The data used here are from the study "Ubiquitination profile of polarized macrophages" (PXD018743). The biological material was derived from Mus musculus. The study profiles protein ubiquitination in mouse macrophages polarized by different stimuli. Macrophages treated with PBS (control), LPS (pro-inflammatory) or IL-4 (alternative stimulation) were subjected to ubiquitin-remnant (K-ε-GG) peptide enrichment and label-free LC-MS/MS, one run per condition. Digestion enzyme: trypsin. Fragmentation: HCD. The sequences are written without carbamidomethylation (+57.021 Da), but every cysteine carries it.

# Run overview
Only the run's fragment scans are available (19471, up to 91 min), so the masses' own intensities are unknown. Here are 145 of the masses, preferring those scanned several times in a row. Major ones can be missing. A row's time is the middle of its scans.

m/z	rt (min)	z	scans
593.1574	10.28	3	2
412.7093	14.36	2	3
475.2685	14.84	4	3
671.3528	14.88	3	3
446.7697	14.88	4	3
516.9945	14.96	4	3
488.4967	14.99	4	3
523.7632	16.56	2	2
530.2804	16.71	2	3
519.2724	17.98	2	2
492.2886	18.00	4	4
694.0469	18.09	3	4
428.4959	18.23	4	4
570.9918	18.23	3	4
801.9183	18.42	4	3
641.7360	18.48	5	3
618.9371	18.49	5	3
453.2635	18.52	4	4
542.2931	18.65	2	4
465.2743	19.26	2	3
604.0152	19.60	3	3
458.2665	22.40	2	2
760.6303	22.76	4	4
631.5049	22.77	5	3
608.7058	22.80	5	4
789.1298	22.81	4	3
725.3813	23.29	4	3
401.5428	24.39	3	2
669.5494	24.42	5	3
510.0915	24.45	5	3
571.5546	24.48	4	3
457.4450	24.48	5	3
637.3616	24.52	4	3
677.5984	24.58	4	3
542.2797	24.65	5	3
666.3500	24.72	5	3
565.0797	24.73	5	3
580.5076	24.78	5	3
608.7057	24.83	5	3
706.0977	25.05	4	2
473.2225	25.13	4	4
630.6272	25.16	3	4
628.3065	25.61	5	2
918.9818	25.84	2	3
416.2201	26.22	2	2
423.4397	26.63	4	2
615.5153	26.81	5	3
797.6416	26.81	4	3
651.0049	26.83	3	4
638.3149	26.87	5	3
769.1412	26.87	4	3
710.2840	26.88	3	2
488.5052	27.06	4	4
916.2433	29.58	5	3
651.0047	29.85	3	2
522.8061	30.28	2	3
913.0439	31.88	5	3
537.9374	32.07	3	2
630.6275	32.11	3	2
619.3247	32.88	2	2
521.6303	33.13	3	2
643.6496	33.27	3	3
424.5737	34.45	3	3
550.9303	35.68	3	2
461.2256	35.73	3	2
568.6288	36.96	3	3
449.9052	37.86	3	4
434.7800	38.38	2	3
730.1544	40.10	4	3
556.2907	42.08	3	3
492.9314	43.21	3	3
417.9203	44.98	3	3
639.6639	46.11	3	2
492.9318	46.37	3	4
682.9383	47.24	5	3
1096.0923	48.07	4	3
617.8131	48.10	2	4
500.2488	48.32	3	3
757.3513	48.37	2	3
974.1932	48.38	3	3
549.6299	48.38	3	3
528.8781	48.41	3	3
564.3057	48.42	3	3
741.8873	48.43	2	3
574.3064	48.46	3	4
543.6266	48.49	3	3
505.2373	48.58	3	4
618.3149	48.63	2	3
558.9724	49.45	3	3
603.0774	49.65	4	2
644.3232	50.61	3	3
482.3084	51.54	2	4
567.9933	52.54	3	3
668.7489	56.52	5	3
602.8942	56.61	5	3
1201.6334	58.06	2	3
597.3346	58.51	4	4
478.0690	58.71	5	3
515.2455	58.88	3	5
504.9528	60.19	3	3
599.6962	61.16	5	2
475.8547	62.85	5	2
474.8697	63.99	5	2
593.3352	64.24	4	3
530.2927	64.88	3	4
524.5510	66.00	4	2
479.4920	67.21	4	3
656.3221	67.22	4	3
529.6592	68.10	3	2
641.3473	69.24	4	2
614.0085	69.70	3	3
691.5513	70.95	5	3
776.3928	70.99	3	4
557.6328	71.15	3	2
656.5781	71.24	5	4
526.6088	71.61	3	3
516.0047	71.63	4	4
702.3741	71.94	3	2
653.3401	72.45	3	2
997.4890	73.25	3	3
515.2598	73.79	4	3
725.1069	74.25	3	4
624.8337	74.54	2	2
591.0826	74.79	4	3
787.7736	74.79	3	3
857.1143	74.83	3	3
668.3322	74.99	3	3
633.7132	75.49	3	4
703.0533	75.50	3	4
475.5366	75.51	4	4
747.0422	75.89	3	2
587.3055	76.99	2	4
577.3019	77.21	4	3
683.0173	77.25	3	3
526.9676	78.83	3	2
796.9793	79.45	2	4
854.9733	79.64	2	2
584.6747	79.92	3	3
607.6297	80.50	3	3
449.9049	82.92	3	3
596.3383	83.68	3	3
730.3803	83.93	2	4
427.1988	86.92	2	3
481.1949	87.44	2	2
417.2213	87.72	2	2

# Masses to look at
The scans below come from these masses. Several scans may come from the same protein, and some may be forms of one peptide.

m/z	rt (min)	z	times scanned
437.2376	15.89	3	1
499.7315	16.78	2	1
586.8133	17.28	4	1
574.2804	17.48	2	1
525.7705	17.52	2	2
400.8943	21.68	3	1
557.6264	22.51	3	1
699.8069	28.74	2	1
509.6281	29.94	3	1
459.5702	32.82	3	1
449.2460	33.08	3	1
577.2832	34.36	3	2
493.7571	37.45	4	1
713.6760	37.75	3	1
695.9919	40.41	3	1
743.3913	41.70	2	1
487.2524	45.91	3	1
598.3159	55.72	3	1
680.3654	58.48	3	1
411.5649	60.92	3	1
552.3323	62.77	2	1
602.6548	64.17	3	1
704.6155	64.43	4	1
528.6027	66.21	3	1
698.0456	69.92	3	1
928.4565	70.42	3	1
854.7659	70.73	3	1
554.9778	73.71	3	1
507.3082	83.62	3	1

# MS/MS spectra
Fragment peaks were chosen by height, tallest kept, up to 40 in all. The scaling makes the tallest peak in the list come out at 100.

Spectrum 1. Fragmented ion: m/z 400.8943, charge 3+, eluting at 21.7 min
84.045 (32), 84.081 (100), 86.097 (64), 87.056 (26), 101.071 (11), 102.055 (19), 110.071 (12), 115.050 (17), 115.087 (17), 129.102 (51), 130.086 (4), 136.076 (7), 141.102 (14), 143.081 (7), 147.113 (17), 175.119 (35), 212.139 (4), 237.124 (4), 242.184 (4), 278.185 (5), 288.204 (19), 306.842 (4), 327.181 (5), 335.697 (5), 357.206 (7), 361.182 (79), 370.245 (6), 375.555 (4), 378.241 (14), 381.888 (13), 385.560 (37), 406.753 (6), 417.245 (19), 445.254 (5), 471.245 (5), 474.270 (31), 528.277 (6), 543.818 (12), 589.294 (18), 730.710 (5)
Annotation: {"84.08": "imm(K-NH3)", "361.18": "y3", "86.10": "imm(L/I)", "175.12": "y1", "84.05": "imm(E-H2O)", "474.27": "y4", "102.06": "imm(E)", "589.29": "y5", "101.07": "imm(Q)", "370.25": "b3", "528.28": "y8-NH3²⁺", "471.25": "y7-H2O²⁺", "242.18": "b2"}
Leading candidate: KLQK[GG]DLGER [very likely]

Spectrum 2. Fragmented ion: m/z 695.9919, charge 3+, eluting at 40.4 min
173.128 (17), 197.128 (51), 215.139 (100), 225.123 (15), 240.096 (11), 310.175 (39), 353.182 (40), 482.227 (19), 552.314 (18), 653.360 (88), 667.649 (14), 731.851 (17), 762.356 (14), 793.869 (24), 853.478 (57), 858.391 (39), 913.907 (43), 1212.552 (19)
Annotation: {"215.14": "a2", "653.36": "y4", "853.48": "y6", "913.91": "y14-NH3²⁺", "353.18": "b3-H2O", "858.39": "y13²⁺", "310.18": "y2", "793.87": "y12²⁺", "482.23": "b4-H2O", "552.31": "y3", "225.12": "b2-H2O"}
Leading candidate: ELQEMDKDDESLTK[GG]YK [very likely]

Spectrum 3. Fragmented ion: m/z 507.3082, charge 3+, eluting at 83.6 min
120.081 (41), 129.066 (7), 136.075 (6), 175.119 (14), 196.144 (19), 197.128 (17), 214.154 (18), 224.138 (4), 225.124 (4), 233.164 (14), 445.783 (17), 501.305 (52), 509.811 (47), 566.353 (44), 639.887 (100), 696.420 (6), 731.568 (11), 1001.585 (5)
Annotation: {"639.89": "y10²⁺", "501.31": "parent-H2O³⁺", "509.81": "y8²⁺", "566.35": "y9²⁺", "120.08": "imm(F)", "214.15": "a2", "445.78": "y7²⁺", "175.12": "y1", "1001.59": "y8-NH3", "225.12": "b2-NH3", "224.14": "b2-H2O"}
Leading candidate: QIFIQSVIRFLR [near certain]

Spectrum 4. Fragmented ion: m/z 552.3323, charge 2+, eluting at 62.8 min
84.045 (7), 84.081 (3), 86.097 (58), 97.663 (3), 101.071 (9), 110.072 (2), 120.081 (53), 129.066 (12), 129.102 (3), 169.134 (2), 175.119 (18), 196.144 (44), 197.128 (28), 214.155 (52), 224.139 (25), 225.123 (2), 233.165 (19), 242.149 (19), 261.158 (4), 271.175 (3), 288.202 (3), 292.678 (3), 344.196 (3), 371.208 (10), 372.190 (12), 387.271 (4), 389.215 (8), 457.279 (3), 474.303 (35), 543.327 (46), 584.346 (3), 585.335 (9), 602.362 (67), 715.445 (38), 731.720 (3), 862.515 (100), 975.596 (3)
Annotation: {"862.52": "y7", "602.36": "y5", "86.10": "imm(L/I)", "120.08": "imm(F)", "214.16": "a2", "543.33": "parent-H2O²⁺", "715.45": "y6", "474.30": "y4", "224.14": "b2-H2O", "233.17": "int(IF-CO)", "242.15": "b2", "175.12": "y1", "372.19": "b3-NH3", "371.21": "b3-H2O", "585.34": "y5-NH3", "101.07": "a1", "389.22": "b3", "84.05": "imm(Q-NH3)", "387.27": "y3", "261.16": "int(IF)", "584.35": "y5-H2O", "288.20": "y2", "975.60": "y8", "271.18": "y2-NH3", "457.28": "y4-NH3", "292.68": "y5-H2O²⁺", "225.12": "b2-NH3"}
Leading candidate: QIFIQSVIR [near certain]

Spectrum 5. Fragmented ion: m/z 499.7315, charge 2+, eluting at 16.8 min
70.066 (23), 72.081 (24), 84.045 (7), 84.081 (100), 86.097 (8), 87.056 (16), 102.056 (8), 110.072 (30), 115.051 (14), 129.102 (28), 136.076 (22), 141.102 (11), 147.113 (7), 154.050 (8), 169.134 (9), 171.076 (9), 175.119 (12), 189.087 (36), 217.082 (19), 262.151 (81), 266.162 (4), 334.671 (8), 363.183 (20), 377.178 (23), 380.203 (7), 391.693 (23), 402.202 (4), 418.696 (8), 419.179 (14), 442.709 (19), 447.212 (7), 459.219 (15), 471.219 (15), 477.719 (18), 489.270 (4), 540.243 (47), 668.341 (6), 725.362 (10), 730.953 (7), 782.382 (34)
Annotation: {"262.15": "y2", "540.24": "y4", "189.09": "a2", "782.38": "y5", "377.18": "y3", "391.69": "y5²⁺", "136.08": "imm(Y)", "217.08": "b2", "459.22": "b3", "175.12": "y1", "102.06": "imm(E)", "447.21": "y6-H2O²⁺", "84.05": "imm(E-H2O)"}
Leading candidate: SEK[GG]YDSR [near certain]

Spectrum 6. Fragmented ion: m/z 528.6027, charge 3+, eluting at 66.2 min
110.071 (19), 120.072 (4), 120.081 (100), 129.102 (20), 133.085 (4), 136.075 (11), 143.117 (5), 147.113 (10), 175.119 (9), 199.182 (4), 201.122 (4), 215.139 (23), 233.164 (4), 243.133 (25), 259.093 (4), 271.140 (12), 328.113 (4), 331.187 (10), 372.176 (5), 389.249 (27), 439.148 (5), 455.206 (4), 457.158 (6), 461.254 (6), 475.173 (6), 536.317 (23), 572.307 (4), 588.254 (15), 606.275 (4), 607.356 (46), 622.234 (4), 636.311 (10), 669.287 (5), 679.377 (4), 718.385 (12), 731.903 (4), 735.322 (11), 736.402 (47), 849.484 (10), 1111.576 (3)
Annotation: {"120.08": "imm(F)", "736.40": "y5", "607.36": "y4", "389.25": "y2", "243.13": "b2", "215.14": "a2", "536.32": "y3", "129.10": "y1-H2O", "588.25": "b5", "718.39": "y5-H2O", "735.32": "b6", "849.48": "y6", "147.11": "y1", "372.18": "b3", "259.09": "int(EE)", "455.21": "b4-H2O", "1111.58": "y8"}
Leading candidate: IEETDFLEAFK[GG]K [near certain]

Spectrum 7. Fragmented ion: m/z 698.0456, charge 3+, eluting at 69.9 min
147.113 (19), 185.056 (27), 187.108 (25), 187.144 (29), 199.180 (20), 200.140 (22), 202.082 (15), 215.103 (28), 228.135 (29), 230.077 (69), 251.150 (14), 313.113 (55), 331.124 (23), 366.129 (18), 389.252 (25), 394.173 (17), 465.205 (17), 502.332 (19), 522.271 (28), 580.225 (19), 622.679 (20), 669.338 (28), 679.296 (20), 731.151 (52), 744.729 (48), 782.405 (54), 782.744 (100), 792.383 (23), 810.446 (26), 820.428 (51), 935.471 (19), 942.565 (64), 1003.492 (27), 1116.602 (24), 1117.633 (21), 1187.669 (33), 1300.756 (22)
Annotation: -
Leading candidate: none found

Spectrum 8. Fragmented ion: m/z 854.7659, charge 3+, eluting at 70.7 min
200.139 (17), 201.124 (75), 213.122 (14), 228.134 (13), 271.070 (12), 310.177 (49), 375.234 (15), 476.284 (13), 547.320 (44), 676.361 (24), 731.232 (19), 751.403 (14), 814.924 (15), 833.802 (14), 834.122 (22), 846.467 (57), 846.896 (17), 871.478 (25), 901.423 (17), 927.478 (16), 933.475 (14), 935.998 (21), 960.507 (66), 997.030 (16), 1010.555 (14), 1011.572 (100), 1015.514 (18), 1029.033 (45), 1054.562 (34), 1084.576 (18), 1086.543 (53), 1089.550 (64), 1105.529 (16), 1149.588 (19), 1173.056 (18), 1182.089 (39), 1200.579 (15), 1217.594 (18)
Annotation: {"960.51": "y9", "1089.55": "y10", "846.47": "y8", "547.32": "y5", "676.36": "y6", "1217.59": "y11", "901.42": "b7", "200.14": "a2", "1200.58": "y11-NH3", "375.23": "y3", "228.13": "b2", "476.28": "y4"}
Leading candidate: NLCK[GG]EAALFALQENGLEATTVR [very likely]

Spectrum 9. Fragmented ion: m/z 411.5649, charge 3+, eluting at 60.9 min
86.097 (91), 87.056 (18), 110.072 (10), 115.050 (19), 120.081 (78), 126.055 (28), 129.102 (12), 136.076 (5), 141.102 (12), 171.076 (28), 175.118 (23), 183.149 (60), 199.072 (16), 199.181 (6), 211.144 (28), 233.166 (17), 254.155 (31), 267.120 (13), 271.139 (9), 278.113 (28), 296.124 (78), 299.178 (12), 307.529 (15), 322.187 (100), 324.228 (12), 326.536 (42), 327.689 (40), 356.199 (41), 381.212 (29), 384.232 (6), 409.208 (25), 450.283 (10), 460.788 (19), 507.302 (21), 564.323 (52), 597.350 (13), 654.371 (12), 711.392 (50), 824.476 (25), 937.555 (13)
Annotation: -
Leading candidate: not identified

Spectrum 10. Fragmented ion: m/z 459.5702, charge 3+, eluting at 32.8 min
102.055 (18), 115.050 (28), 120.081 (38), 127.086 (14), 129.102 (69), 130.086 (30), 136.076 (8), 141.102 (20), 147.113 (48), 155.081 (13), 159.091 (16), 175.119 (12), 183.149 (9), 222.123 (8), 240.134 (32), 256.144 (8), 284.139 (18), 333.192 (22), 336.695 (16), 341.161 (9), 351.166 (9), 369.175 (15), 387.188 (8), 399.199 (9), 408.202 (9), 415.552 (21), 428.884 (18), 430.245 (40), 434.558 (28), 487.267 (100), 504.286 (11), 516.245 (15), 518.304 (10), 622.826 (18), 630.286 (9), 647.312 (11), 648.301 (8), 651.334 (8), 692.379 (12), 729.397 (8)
Annotation: {"487.27": "y4", "129.10": "y1-H2O", "147.11": "y1", "430.25": "y3", "120.08": "imm(F)", "240.13": "b2-H2O", "130.09": "y1-NH3", "333.19": "y2", "102.06": "a1", "284.14": "int(PW)", "159.09": "imm(W)", "369.18": "b3-H2O", "516.25": "b4-H2O", "127.09": "int(GP-CO)", "155.08": "int(GP)", "630.29": "b5-H2O", "341.16": "int(GPW)", "729.40": "y5", "256.14": "int(PW-CO)", "648.30": "b5", "387.19": "b3"}
Leading candidate: EKEFNK[GG]GPWK [near certain]

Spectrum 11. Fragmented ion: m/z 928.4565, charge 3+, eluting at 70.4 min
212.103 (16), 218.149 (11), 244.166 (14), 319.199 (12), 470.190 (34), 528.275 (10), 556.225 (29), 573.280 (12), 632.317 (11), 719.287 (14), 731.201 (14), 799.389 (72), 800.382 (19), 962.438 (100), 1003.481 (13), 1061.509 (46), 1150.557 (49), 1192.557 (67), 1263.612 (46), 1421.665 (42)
Annotation: {"962.44": "y8", "799.39": "y7", "1192.56": "y10", "1150.56": "b9", "1263.61": "b10", "1061.51": "y9", "1421.67": "y13", "556.23": "int(PEEAE)", "212.10": "int(PN)", "244.17": "y2", "1003.48": "b8", "573.28": "y5", "632.32": "b10²⁺", "528.28": "b4"}
Leading candidate: LGK[GG]DPNTYFIVGTAMVYPEEAEPK [very likely]

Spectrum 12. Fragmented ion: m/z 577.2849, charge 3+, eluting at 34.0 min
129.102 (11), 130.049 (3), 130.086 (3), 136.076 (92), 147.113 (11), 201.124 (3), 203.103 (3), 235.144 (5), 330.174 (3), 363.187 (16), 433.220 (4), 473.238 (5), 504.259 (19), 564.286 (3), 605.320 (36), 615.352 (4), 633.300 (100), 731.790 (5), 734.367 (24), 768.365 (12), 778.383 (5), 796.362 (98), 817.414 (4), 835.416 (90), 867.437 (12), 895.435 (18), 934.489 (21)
Annotation: {"633.30": "b5", "796.36": "b6", "136.08": "imm(Y)", "835.42": "y6", "605.32": "y4", "734.37": "y5", "934.49": "y7", "504.26": "b4", "895.44": "b7", "363.19": "y3", "768.37": "a6", "867.44": "a7", "129.10": "y1-H2O", "147.11": "y1", "473.24": "int(TEK[GG])", "433.22": "b3", "130.09": "y1-NH3", "201.12": "int(VT)"}
Leading candidate: RFEAEYVTEK[GG]SEK [near certain]

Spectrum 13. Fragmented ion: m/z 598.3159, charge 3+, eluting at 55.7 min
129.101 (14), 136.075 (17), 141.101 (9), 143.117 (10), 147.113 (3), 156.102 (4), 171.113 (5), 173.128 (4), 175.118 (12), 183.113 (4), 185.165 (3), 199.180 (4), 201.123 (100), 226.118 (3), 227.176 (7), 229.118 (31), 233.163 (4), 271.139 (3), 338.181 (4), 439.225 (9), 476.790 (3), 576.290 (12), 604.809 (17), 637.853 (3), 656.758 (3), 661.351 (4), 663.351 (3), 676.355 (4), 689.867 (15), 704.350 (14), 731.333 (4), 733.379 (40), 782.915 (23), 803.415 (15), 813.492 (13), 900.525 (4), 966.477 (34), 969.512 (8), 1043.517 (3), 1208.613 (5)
Annotation: {"201.12": "a2", "733.38": "y11²⁺", "966.48": "y7", "229.12": "b2", "782.92": "y12²⁺", "604.81": "y8²⁺", "136.08": "imm(Y)", "689.87": "y10²⁺", "803.42": "y6", "704.35": "y5", "175.12": "y1", "576.29": "y4", "143.12": "int(GL-CO)", "439.23": "y3", "1208.61": "y8", "171.11": "int(GL)", "338.18": "y2", "661.35": "y9²⁺"}
Leading candidate: DIVSGLK[GG]YVQHTYR [near certain]

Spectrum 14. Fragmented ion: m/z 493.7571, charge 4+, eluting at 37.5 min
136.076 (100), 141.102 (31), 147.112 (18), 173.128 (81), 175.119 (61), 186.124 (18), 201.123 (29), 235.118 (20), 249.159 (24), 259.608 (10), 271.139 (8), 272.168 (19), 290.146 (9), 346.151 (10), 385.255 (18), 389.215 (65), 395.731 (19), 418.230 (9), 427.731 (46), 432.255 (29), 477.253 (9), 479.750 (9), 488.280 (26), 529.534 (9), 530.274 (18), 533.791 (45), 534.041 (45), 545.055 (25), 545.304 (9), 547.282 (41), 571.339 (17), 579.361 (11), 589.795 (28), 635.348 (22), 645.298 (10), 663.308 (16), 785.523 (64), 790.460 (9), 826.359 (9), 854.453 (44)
Annotation: {"427.73": "y7²⁺", "854.45": "y7", "235.12": "b2", "395.73": "y7-CH4SO²⁺", "530.27": "y4", "147.11": "y1", "663.31": "b6", "579.36": "y5-CH4SO", "346.15": "b3-H2O", "645.30": "b6-H2O", "790.46": "y7-CH4SO"}
Leading candidate: HPELADK[GG]NVPNLHVM[Oxidation]K [very likely]

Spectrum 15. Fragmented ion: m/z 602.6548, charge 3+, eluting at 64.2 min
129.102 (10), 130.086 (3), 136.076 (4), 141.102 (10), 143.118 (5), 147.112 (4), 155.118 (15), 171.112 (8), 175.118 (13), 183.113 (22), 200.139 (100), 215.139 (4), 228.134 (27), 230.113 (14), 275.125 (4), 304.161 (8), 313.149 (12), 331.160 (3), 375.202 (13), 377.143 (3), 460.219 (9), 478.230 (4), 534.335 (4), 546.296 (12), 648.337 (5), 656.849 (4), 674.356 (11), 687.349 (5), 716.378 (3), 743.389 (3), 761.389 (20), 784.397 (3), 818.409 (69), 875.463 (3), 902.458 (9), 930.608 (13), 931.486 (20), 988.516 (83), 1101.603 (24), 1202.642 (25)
Annotation: {"200.14": "a2", "988.52": "y8", "818.41": "y6", "228.13": "b2", "1202.64": "y10", "1101.60": "y9", "931.49": "y7", "761.39": "y5", "230.11": "int(TQ)", "175.12": "y1", "375.20": "b3", "546.30": "y3", "313.15": "int(TQT-H2O)", "674.36": "y4", "171.11": "int(LG)", "304.16": "y2", "687.35": "b6-H2O", "143.12": "int(LG-CO)", "656.85": "y11-H2O²⁺", "215.14": "int(TL)", "478.23": "int(FTQT)", "331.16": "int(TQT)", "875.46": "b8", "716.38": "y12²⁺"}
Leading candidate: NLFTQTLGLGSQK[GG]ER [near certain]

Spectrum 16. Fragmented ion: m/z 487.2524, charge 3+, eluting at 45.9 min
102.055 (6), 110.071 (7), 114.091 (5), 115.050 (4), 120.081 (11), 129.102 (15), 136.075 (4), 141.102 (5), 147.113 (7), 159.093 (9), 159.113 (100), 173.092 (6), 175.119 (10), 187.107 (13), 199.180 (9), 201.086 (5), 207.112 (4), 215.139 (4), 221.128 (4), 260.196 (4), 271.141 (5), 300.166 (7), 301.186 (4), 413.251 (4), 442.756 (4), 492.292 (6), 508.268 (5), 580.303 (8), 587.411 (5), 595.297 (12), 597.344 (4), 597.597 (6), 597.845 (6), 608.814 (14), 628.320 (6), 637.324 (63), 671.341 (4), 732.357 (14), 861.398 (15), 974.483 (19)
Annotation: {"159.11": "a2", "637.32": "y9²⁺", "974.48": "y7", "861.40": "y6", "732.36": "y5", "608.81": "y8²⁺", "187.11": "b2", "595.30": "y4", "120.08": "imm(F)", "175.12": "y1", "159.09": "imm(W)", "110.07": "imm(H)", "300.17": "int(GK[GG])", "628.32": "y9-H2O²⁺", "102.06": "imm(E)", "508.27": "y3", "413.25": "int(GK[GG]I)"}
Leading candidate: SVGK[GG]IEHSFWR [near certain]

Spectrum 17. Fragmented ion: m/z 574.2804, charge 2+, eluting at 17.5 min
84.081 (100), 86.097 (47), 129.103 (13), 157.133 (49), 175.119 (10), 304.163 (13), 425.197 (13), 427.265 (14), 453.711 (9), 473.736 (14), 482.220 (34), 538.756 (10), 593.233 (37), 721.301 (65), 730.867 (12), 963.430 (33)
Annotation: {"721.30": "y5", "157.13": "a2", "86.10": "imm(L/I)", "593.23": "y4", "482.22": "y6²⁺", "963.43": "y6", "427.27": "b3", "304.16": "y2", "538.76": "y7²⁺", "175.12": "y1"}
Leading candidate: ALK[GG]QCEER [near certain]

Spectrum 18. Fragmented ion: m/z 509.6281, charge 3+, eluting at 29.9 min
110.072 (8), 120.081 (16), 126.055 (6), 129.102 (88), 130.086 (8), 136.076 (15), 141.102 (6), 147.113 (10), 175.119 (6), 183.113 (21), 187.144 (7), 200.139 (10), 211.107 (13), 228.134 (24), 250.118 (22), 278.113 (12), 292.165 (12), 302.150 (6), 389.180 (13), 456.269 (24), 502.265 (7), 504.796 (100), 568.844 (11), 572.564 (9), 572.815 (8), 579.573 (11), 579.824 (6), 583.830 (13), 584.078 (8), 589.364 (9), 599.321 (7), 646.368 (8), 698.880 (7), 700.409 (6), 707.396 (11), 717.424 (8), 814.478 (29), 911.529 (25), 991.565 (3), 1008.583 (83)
Annotation: {"504.80": "y8²⁺", "129.10": "y1-H2O", "1008.58": "y8", "814.48": "y6", "911.53": "y7", "456.27": "y7²⁺", "228.13": "b2", "250.12": "int(NY-CO)", "136.08": "imm(Y)", "211.11": "b2-NH3", "278.11": "int(NY)", "292.17": "int(YK)", "568.84": "y9²⁺", "707.40": "y11²⁺", "200.14": "a2", "147.11": "y1", "589.36": "y4", "130.09": "y1-NH3", "717.42": "y5", "502.27": "b4-NH3", "698.88": "y11-NH3²⁺", "599.32": "b5-NH3", "991.57": "y8-NH3"}
Leading candidate: LNYKPPPQK[GG]SLK [near certain]

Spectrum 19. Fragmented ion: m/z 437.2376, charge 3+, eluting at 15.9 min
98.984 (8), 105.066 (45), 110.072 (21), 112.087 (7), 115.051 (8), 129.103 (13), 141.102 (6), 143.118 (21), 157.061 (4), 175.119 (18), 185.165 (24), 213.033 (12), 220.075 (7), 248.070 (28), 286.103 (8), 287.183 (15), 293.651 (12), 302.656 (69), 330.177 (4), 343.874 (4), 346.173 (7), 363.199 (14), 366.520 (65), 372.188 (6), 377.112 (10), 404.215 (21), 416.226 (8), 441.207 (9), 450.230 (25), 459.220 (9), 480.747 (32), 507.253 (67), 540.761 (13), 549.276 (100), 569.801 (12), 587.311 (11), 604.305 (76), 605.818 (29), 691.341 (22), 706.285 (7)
Annotation: {"549.28": "y7²⁺", "366.52": "y7³⁺", "480.75": "y6²⁺", "605.82": "y8²⁺", "185.17": "a2", "110.07": "imm(H)", "404.22": "y8³⁺", "175.12": "y1", "287.18": "y3²⁺", "540.76": "y7-NH3²⁺", "416.23": "y5²⁺", "112.09": "imm(R-NH3)"}
Leading candidate: VLHEEEK[GG]RR [near certain]

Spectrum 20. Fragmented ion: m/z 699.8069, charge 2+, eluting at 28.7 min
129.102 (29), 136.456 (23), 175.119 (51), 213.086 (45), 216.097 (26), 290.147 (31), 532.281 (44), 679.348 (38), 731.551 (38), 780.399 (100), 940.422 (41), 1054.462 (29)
Annotation: {"780.40": "y5", "175.12": "y1", "213.09": "b2-H2O", "532.28": "y3", "940.42": "y6", "679.35": "y4", "290.15": "y2", "1054.46": "y7", "216.10": "int(TN)"}
Leading candidate: [Acetyl]-STNNCTFK[GG]DR [near certain]

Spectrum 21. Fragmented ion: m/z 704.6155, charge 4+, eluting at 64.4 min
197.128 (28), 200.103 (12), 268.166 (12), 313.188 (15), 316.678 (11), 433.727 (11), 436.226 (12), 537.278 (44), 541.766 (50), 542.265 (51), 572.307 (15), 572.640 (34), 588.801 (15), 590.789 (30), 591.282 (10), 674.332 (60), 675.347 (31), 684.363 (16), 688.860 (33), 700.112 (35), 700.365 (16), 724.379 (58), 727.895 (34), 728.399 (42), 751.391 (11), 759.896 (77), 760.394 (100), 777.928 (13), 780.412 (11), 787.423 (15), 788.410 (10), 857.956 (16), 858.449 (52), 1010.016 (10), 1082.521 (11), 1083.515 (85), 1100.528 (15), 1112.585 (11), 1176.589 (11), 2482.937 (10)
Annotation: -
Leading candidate: unknown

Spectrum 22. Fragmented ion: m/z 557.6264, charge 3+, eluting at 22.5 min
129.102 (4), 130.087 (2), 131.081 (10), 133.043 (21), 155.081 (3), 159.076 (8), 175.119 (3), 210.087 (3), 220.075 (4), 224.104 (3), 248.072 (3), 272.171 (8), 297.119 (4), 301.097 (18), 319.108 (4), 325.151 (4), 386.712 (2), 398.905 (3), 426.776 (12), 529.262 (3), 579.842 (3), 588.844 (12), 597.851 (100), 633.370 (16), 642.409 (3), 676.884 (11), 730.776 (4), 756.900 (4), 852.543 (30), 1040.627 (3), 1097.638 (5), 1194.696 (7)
Annotation: {"597.85": "y10²⁺", "852.54": "y6", "133.04": "imm(C(cam))", "301.10": "b3-H2O", "633.37": "y11²⁺", "426.78": "y6²⁺", "588.84": "y10-H2O²⁺", "676.88": "y12²⁺", "131.08": "a2", "159.08": "b2", "272.17": "y2", "1194.70": "y10", "1097.64": "y9", "319.11": "b3", "220.08": "int(SC-CO)", "756.90": "y13²⁺", "155.08": "int(PG)", "642.41": "y4", "248.07": "int(SC)", "175.12": "y1", "1040.63": "y8"}
Leading candidate: ASCSAPGSTPLK[GG]KPR [toss-up]; ASCSAPGSTPLKK[GG]PR [toss-up]
Same sequence; the site is what is uncertain.

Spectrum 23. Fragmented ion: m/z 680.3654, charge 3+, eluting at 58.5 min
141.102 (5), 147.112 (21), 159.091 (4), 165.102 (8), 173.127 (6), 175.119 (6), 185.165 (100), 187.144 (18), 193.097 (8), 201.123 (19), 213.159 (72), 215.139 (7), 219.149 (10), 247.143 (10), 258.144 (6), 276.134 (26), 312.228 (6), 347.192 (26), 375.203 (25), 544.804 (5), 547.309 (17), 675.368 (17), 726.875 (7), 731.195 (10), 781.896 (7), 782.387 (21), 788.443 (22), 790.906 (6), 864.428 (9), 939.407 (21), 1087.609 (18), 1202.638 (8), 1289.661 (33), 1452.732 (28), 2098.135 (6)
Annotation: {"185.17": "a2", "213.16": "b2", "1289.66": "y11", "1452.73": "y12", "347.19": "y3", "276.13": "int(FQ)", "375.20": "int(VFQ)", "788.44": "y7", "782.39": "y13-NH3²⁺", "147.11": "y1", "201.12": "int(TV)", "1087.61": "y9", "675.37": "y6", "547.31": "y5", "247.14": "int(VF)", "219.15": "int(VF-CO)", "864.43": "y14²⁺", "1202.64": "y10", "726.88": "y12²⁺", "781.90": "y13-H2O²⁺", "790.91": "y13²⁺", "258.14": "y2-H2O", "312.23": "b3", "173.13": "int(TV-CO)"}
Leading candidate: IVVFQYSDGK[GG]LQTVAEK [near certain]

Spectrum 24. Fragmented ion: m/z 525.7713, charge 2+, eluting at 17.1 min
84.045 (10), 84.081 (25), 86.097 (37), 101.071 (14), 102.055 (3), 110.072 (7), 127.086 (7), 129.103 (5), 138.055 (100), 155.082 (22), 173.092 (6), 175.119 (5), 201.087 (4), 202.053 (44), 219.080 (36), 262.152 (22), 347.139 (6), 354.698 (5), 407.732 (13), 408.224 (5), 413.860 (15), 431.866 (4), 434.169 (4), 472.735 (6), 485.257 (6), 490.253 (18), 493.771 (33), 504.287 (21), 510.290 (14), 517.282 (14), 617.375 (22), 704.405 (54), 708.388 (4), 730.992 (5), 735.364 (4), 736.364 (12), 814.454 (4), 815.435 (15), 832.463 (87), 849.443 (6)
Annotation: {"832.46": "y6", "704.41": "y5", "86.10": "imm(L/I)", "219.08": "b2", "493.77": "parent-CH4SO²⁺", "262.15": "y2", "155.08": "b2-CH4SO", "617.38": "y4", "504.29": "y3", "490.25": "y7²⁺", "815.44": "y6-NH3", "101.07": "imm(Q)", "407.73": "y6-H2O²⁺", "84.05": "imm(Q-NH3)", "347.14": "b3", "175.12": "y1", "408.22": "y6-NH3²⁺", "434.17": "b4", "814.45": "y6-H2O"}
Leading candidate: AM[Oxidation]QSLK[GG]SR [near certain]

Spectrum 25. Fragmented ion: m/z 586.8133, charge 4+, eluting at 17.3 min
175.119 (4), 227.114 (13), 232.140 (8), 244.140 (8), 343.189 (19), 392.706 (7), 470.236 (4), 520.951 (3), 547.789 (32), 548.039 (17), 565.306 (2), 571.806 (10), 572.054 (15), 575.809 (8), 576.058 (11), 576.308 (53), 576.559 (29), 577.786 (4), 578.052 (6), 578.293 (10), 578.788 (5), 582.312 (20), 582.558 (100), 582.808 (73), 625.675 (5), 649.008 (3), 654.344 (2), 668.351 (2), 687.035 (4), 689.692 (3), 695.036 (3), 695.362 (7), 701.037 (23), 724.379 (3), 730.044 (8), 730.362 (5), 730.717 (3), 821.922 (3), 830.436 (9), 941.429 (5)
Annotation: {"582.56": "parent-NH3⁴⁺", "582.81": "parent-NH3⁴⁺ iso1", "701.04": "y18³⁺", "582.31": "parent-H2O⁴⁺", "343.19": "y6²⁺", "227.11": "b2-NH3", "830.44": "b14²⁺", "244.14": "b2", "392.71": "b7²⁺", "625.68": "y16³⁺", "470.24": "b4", "175.12": "y1", "520.95": "y13³⁺", "821.92": "b14-NH3²⁺", "654.34": "y11²⁺", "668.35": "y6-NH3"}
Leading candidate: SRPETGRPRPK[GG]GPEGERPAR [very likely]

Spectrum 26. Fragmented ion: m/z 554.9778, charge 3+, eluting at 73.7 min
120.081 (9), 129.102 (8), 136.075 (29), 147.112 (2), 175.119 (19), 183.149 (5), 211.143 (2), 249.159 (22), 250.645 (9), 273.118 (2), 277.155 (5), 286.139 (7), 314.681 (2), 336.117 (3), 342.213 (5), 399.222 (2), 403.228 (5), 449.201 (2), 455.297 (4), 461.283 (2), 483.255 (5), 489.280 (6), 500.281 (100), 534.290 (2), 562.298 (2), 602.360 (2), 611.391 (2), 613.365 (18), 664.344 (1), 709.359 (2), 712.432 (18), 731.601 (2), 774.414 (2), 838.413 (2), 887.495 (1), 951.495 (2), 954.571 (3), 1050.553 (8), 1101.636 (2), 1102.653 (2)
Annotation: {"500.28": "y4", "136.08": "imm(Y)", "249.16": "a2", "175.12": "y1", "712.43": "y6", "613.37": "y5", "250.65": "y4²⁺", "120.08": "imm(F)", "1050.55": "b8", "286.14": "int(DGL)", "489.28": "int(FK[GG]V)", "483.26": "y4-NH3", "183.15": "int(IP-CO)", "277.16": "b2", "342.21": "int(K[GG]V)", "403.23": "y3", "455.30": "int(K[GG]VI)", "954.57": "y7", "336.12": "int(YDG)", "602.36": "int(LFK[GG]V)", "449.20": "b4", "1101.64": "y8", "951.50": "b7", "273.12": "y2-NH3", "211.14": "int(IP)", "709.36": "b6"}
Leading candidate: LYDGLFK[GG]VIPLDR [near certain]

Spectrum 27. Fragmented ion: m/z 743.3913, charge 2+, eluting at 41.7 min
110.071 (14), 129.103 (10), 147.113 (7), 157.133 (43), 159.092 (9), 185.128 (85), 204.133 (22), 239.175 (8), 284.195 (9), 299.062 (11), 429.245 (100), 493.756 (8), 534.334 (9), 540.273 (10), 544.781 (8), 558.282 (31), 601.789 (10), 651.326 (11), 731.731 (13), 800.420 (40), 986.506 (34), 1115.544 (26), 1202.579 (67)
Annotation: {"429.25": "y4", "185.13": "b2", "1202.58": "y9", "157.13": "a2", "800.42": "y6", "986.51": "y7", "558.28": "y5", "1115.54": "y8", "204.13": "y2", "651.33": "y10²⁺", "601.79": "y9²⁺", "540.27": "y5-H2O", "129.10": "y1-H2O", "284.20": "b3", "159.09": "imm(W)", "493.76": "y7²⁺", "147.11": "y1"}
Leading candidate: ALVSEWK[GG]EPQGK [near certain]

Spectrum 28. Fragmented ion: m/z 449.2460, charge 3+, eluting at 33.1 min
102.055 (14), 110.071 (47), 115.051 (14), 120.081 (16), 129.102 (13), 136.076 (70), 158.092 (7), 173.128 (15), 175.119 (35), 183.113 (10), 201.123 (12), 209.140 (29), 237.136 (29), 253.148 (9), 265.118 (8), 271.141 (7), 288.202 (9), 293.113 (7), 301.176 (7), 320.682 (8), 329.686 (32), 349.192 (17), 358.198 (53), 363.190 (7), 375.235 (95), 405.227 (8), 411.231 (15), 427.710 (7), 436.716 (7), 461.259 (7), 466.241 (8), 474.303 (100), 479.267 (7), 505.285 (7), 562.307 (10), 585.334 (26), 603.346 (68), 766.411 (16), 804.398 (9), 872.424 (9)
Annotation: {"474.30": "y4", "375.24": "y3", "136.08": "imm(Y)", "603.35": "y5", "110.07": "imm(H)", "175.12": "y1", "209.14": "a2", "237.14": "b2", "585.33": "y5-H2O", "766.41": "y6", "173.13": "int(SL-CO)", "102.06": "imm(E)", "201.12": "int(SL)", "562.31": "b4-H2O", "183.11": "int(SL-H2O)", "288.20": "y2", "872.42": "b6", "265.12": "int(TY)", "158.09": "y1-NH3", "461.26": "b3-H2O", "363.19": "b5-H2O²⁺", "436.72": "b6²⁺", "479.27": "b3", "293.11": "int(YE)", "427.71": "b6-H2O²⁺"}
Leading candidate: HVK[GG]TYEVSLR [near certain]

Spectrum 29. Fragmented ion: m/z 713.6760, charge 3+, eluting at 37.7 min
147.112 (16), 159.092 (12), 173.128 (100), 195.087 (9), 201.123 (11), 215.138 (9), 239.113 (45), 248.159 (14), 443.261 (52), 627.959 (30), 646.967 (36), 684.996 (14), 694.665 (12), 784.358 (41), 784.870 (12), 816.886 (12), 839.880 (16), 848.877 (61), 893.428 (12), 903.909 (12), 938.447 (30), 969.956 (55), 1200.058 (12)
Annotation: {"173.13": "a2", "848.88": "y14²⁺", "969.96": "y15²⁺", "443.26": "b3", "784.36": "y13²⁺", "646.97": "y15³⁺", "147.11": "y1", "839.88": "y14-H2O²⁺", "248.16": "y2", "816.89": "y14-CH4SO²⁺", "201.12": "b2", "215.14": "int(LT)"}
Leading candidate: SLK[GG]ELQEM[Oxidation]DKDDESLTK [very likely]

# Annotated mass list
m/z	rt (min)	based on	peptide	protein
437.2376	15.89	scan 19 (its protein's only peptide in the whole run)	VLHEEEK[GG]RR	Gps2 (rests on one peptide)
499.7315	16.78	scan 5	SEK[GG]YDSR	Mospd2
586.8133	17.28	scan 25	SRPETGRPRPK[GG]GPEGERPAR	Rps10
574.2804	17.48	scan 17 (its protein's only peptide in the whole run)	ALK[GG]QCEER	Lmbrd1 (rests on one peptide)
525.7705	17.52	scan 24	AM[Oxidation]QSLK[GG]SR	Rps10
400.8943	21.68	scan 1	KLQK[GG]DLGER	Med12
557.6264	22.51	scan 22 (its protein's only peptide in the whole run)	ASCSAPGSTPLK[GG]KPR (site uncertain)	Ier5 (rests on one peptide)
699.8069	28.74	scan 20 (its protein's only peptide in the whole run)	[Acetyl]-STNNCTFK[GG]DR	Fam72a (rests on one peptide)
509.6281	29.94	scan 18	LNYKPPPQK[GG]SLK	Arhgdib
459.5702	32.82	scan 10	EKEFNK[GG]GPWK	Ddb1
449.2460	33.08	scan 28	HVK[GG]TYEVSLR	Ddb1
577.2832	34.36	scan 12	RFEAEYVTEK[GG]SEK	Mospd2
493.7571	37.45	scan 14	HPELADK[GG]NVPNLHVM[Oxidation]K	Rps10
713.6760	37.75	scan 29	SLK[GG]ELQEM[Oxidation]DKDDESLTK	Arhgdib
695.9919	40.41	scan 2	ELQEMDKDDESLTK[GG]YK	Arhgdib
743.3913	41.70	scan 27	ALVSEWK[GG]EPQGK	Ddb1
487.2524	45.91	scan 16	SVGK[GG]IEHSFWR	Ddb1
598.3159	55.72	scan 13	DIVSGLK[GG]YVQHTYR	Arhgdib
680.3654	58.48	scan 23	IVVFQYSDGK[GG]LQTVAEK	Ddb1
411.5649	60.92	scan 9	no label	-
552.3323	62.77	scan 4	QIFIQSVIR	Chil3
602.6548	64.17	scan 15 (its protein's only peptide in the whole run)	NLFTQTLGLGSQK[GG]ER	Sirt2 (rests on one peptide)
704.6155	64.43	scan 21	no label	-
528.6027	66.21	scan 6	IEETDFLEAFK[GG]K	Afg2b
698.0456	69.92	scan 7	no label	-
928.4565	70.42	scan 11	LGK[GG]DPNTYFIVGTAMVYPEEAEPK	Ddb1
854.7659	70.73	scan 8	NLCK[GG]EAALFALQENGLEATTVR	Afg2b
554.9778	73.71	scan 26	LYDGLFK[GG]VIPLDR	Ddb1
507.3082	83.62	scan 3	QIFIQSVIRFLR	Chil3

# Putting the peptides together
- Scans 2, 13, 18 and 29: 4 peptides of Rho GDP-dissociation inhibitor 2 (Arhgdib, Q61599). These scans cover residues 21-48 and 117-130 of its 200 residues.
- Scans 3 and 4: 2 peptides of Chitinase-like protein 3 (Chil3, O35744). These scans cover residues 117-128 of its 398 residues.
- Scans 5 and 12: 2 peptides of Motile sperm domain-containing protein 2 (Mospd2, Q9CWP6). These scans cover residues 19-35 of its 518 residues.
- Scans 6 and 8: 2 peptides of ATPase family gene 2 protein homolog B (Afg2b, A0A7N9VSG0). These scans cover residues 427-438 and 689-710 of its 747 residues.
- Scans 10, 11, 16, 23, 26, 27 and 28: 7 peptides of DNA damage-binding protein 1 (Ddb1, Q3U1J4). These scans cover residues 135-147, 189-208, 485-496, 821-844, 848-864 and 1064-1074 of its 1140 residues.
- Scans 14, 24 and 25: 3 peptides of Small ribosomal subunit protein eS10 (Rps10, P63325). These scans cover residues 32-55 and 97-116 of its 165 residues.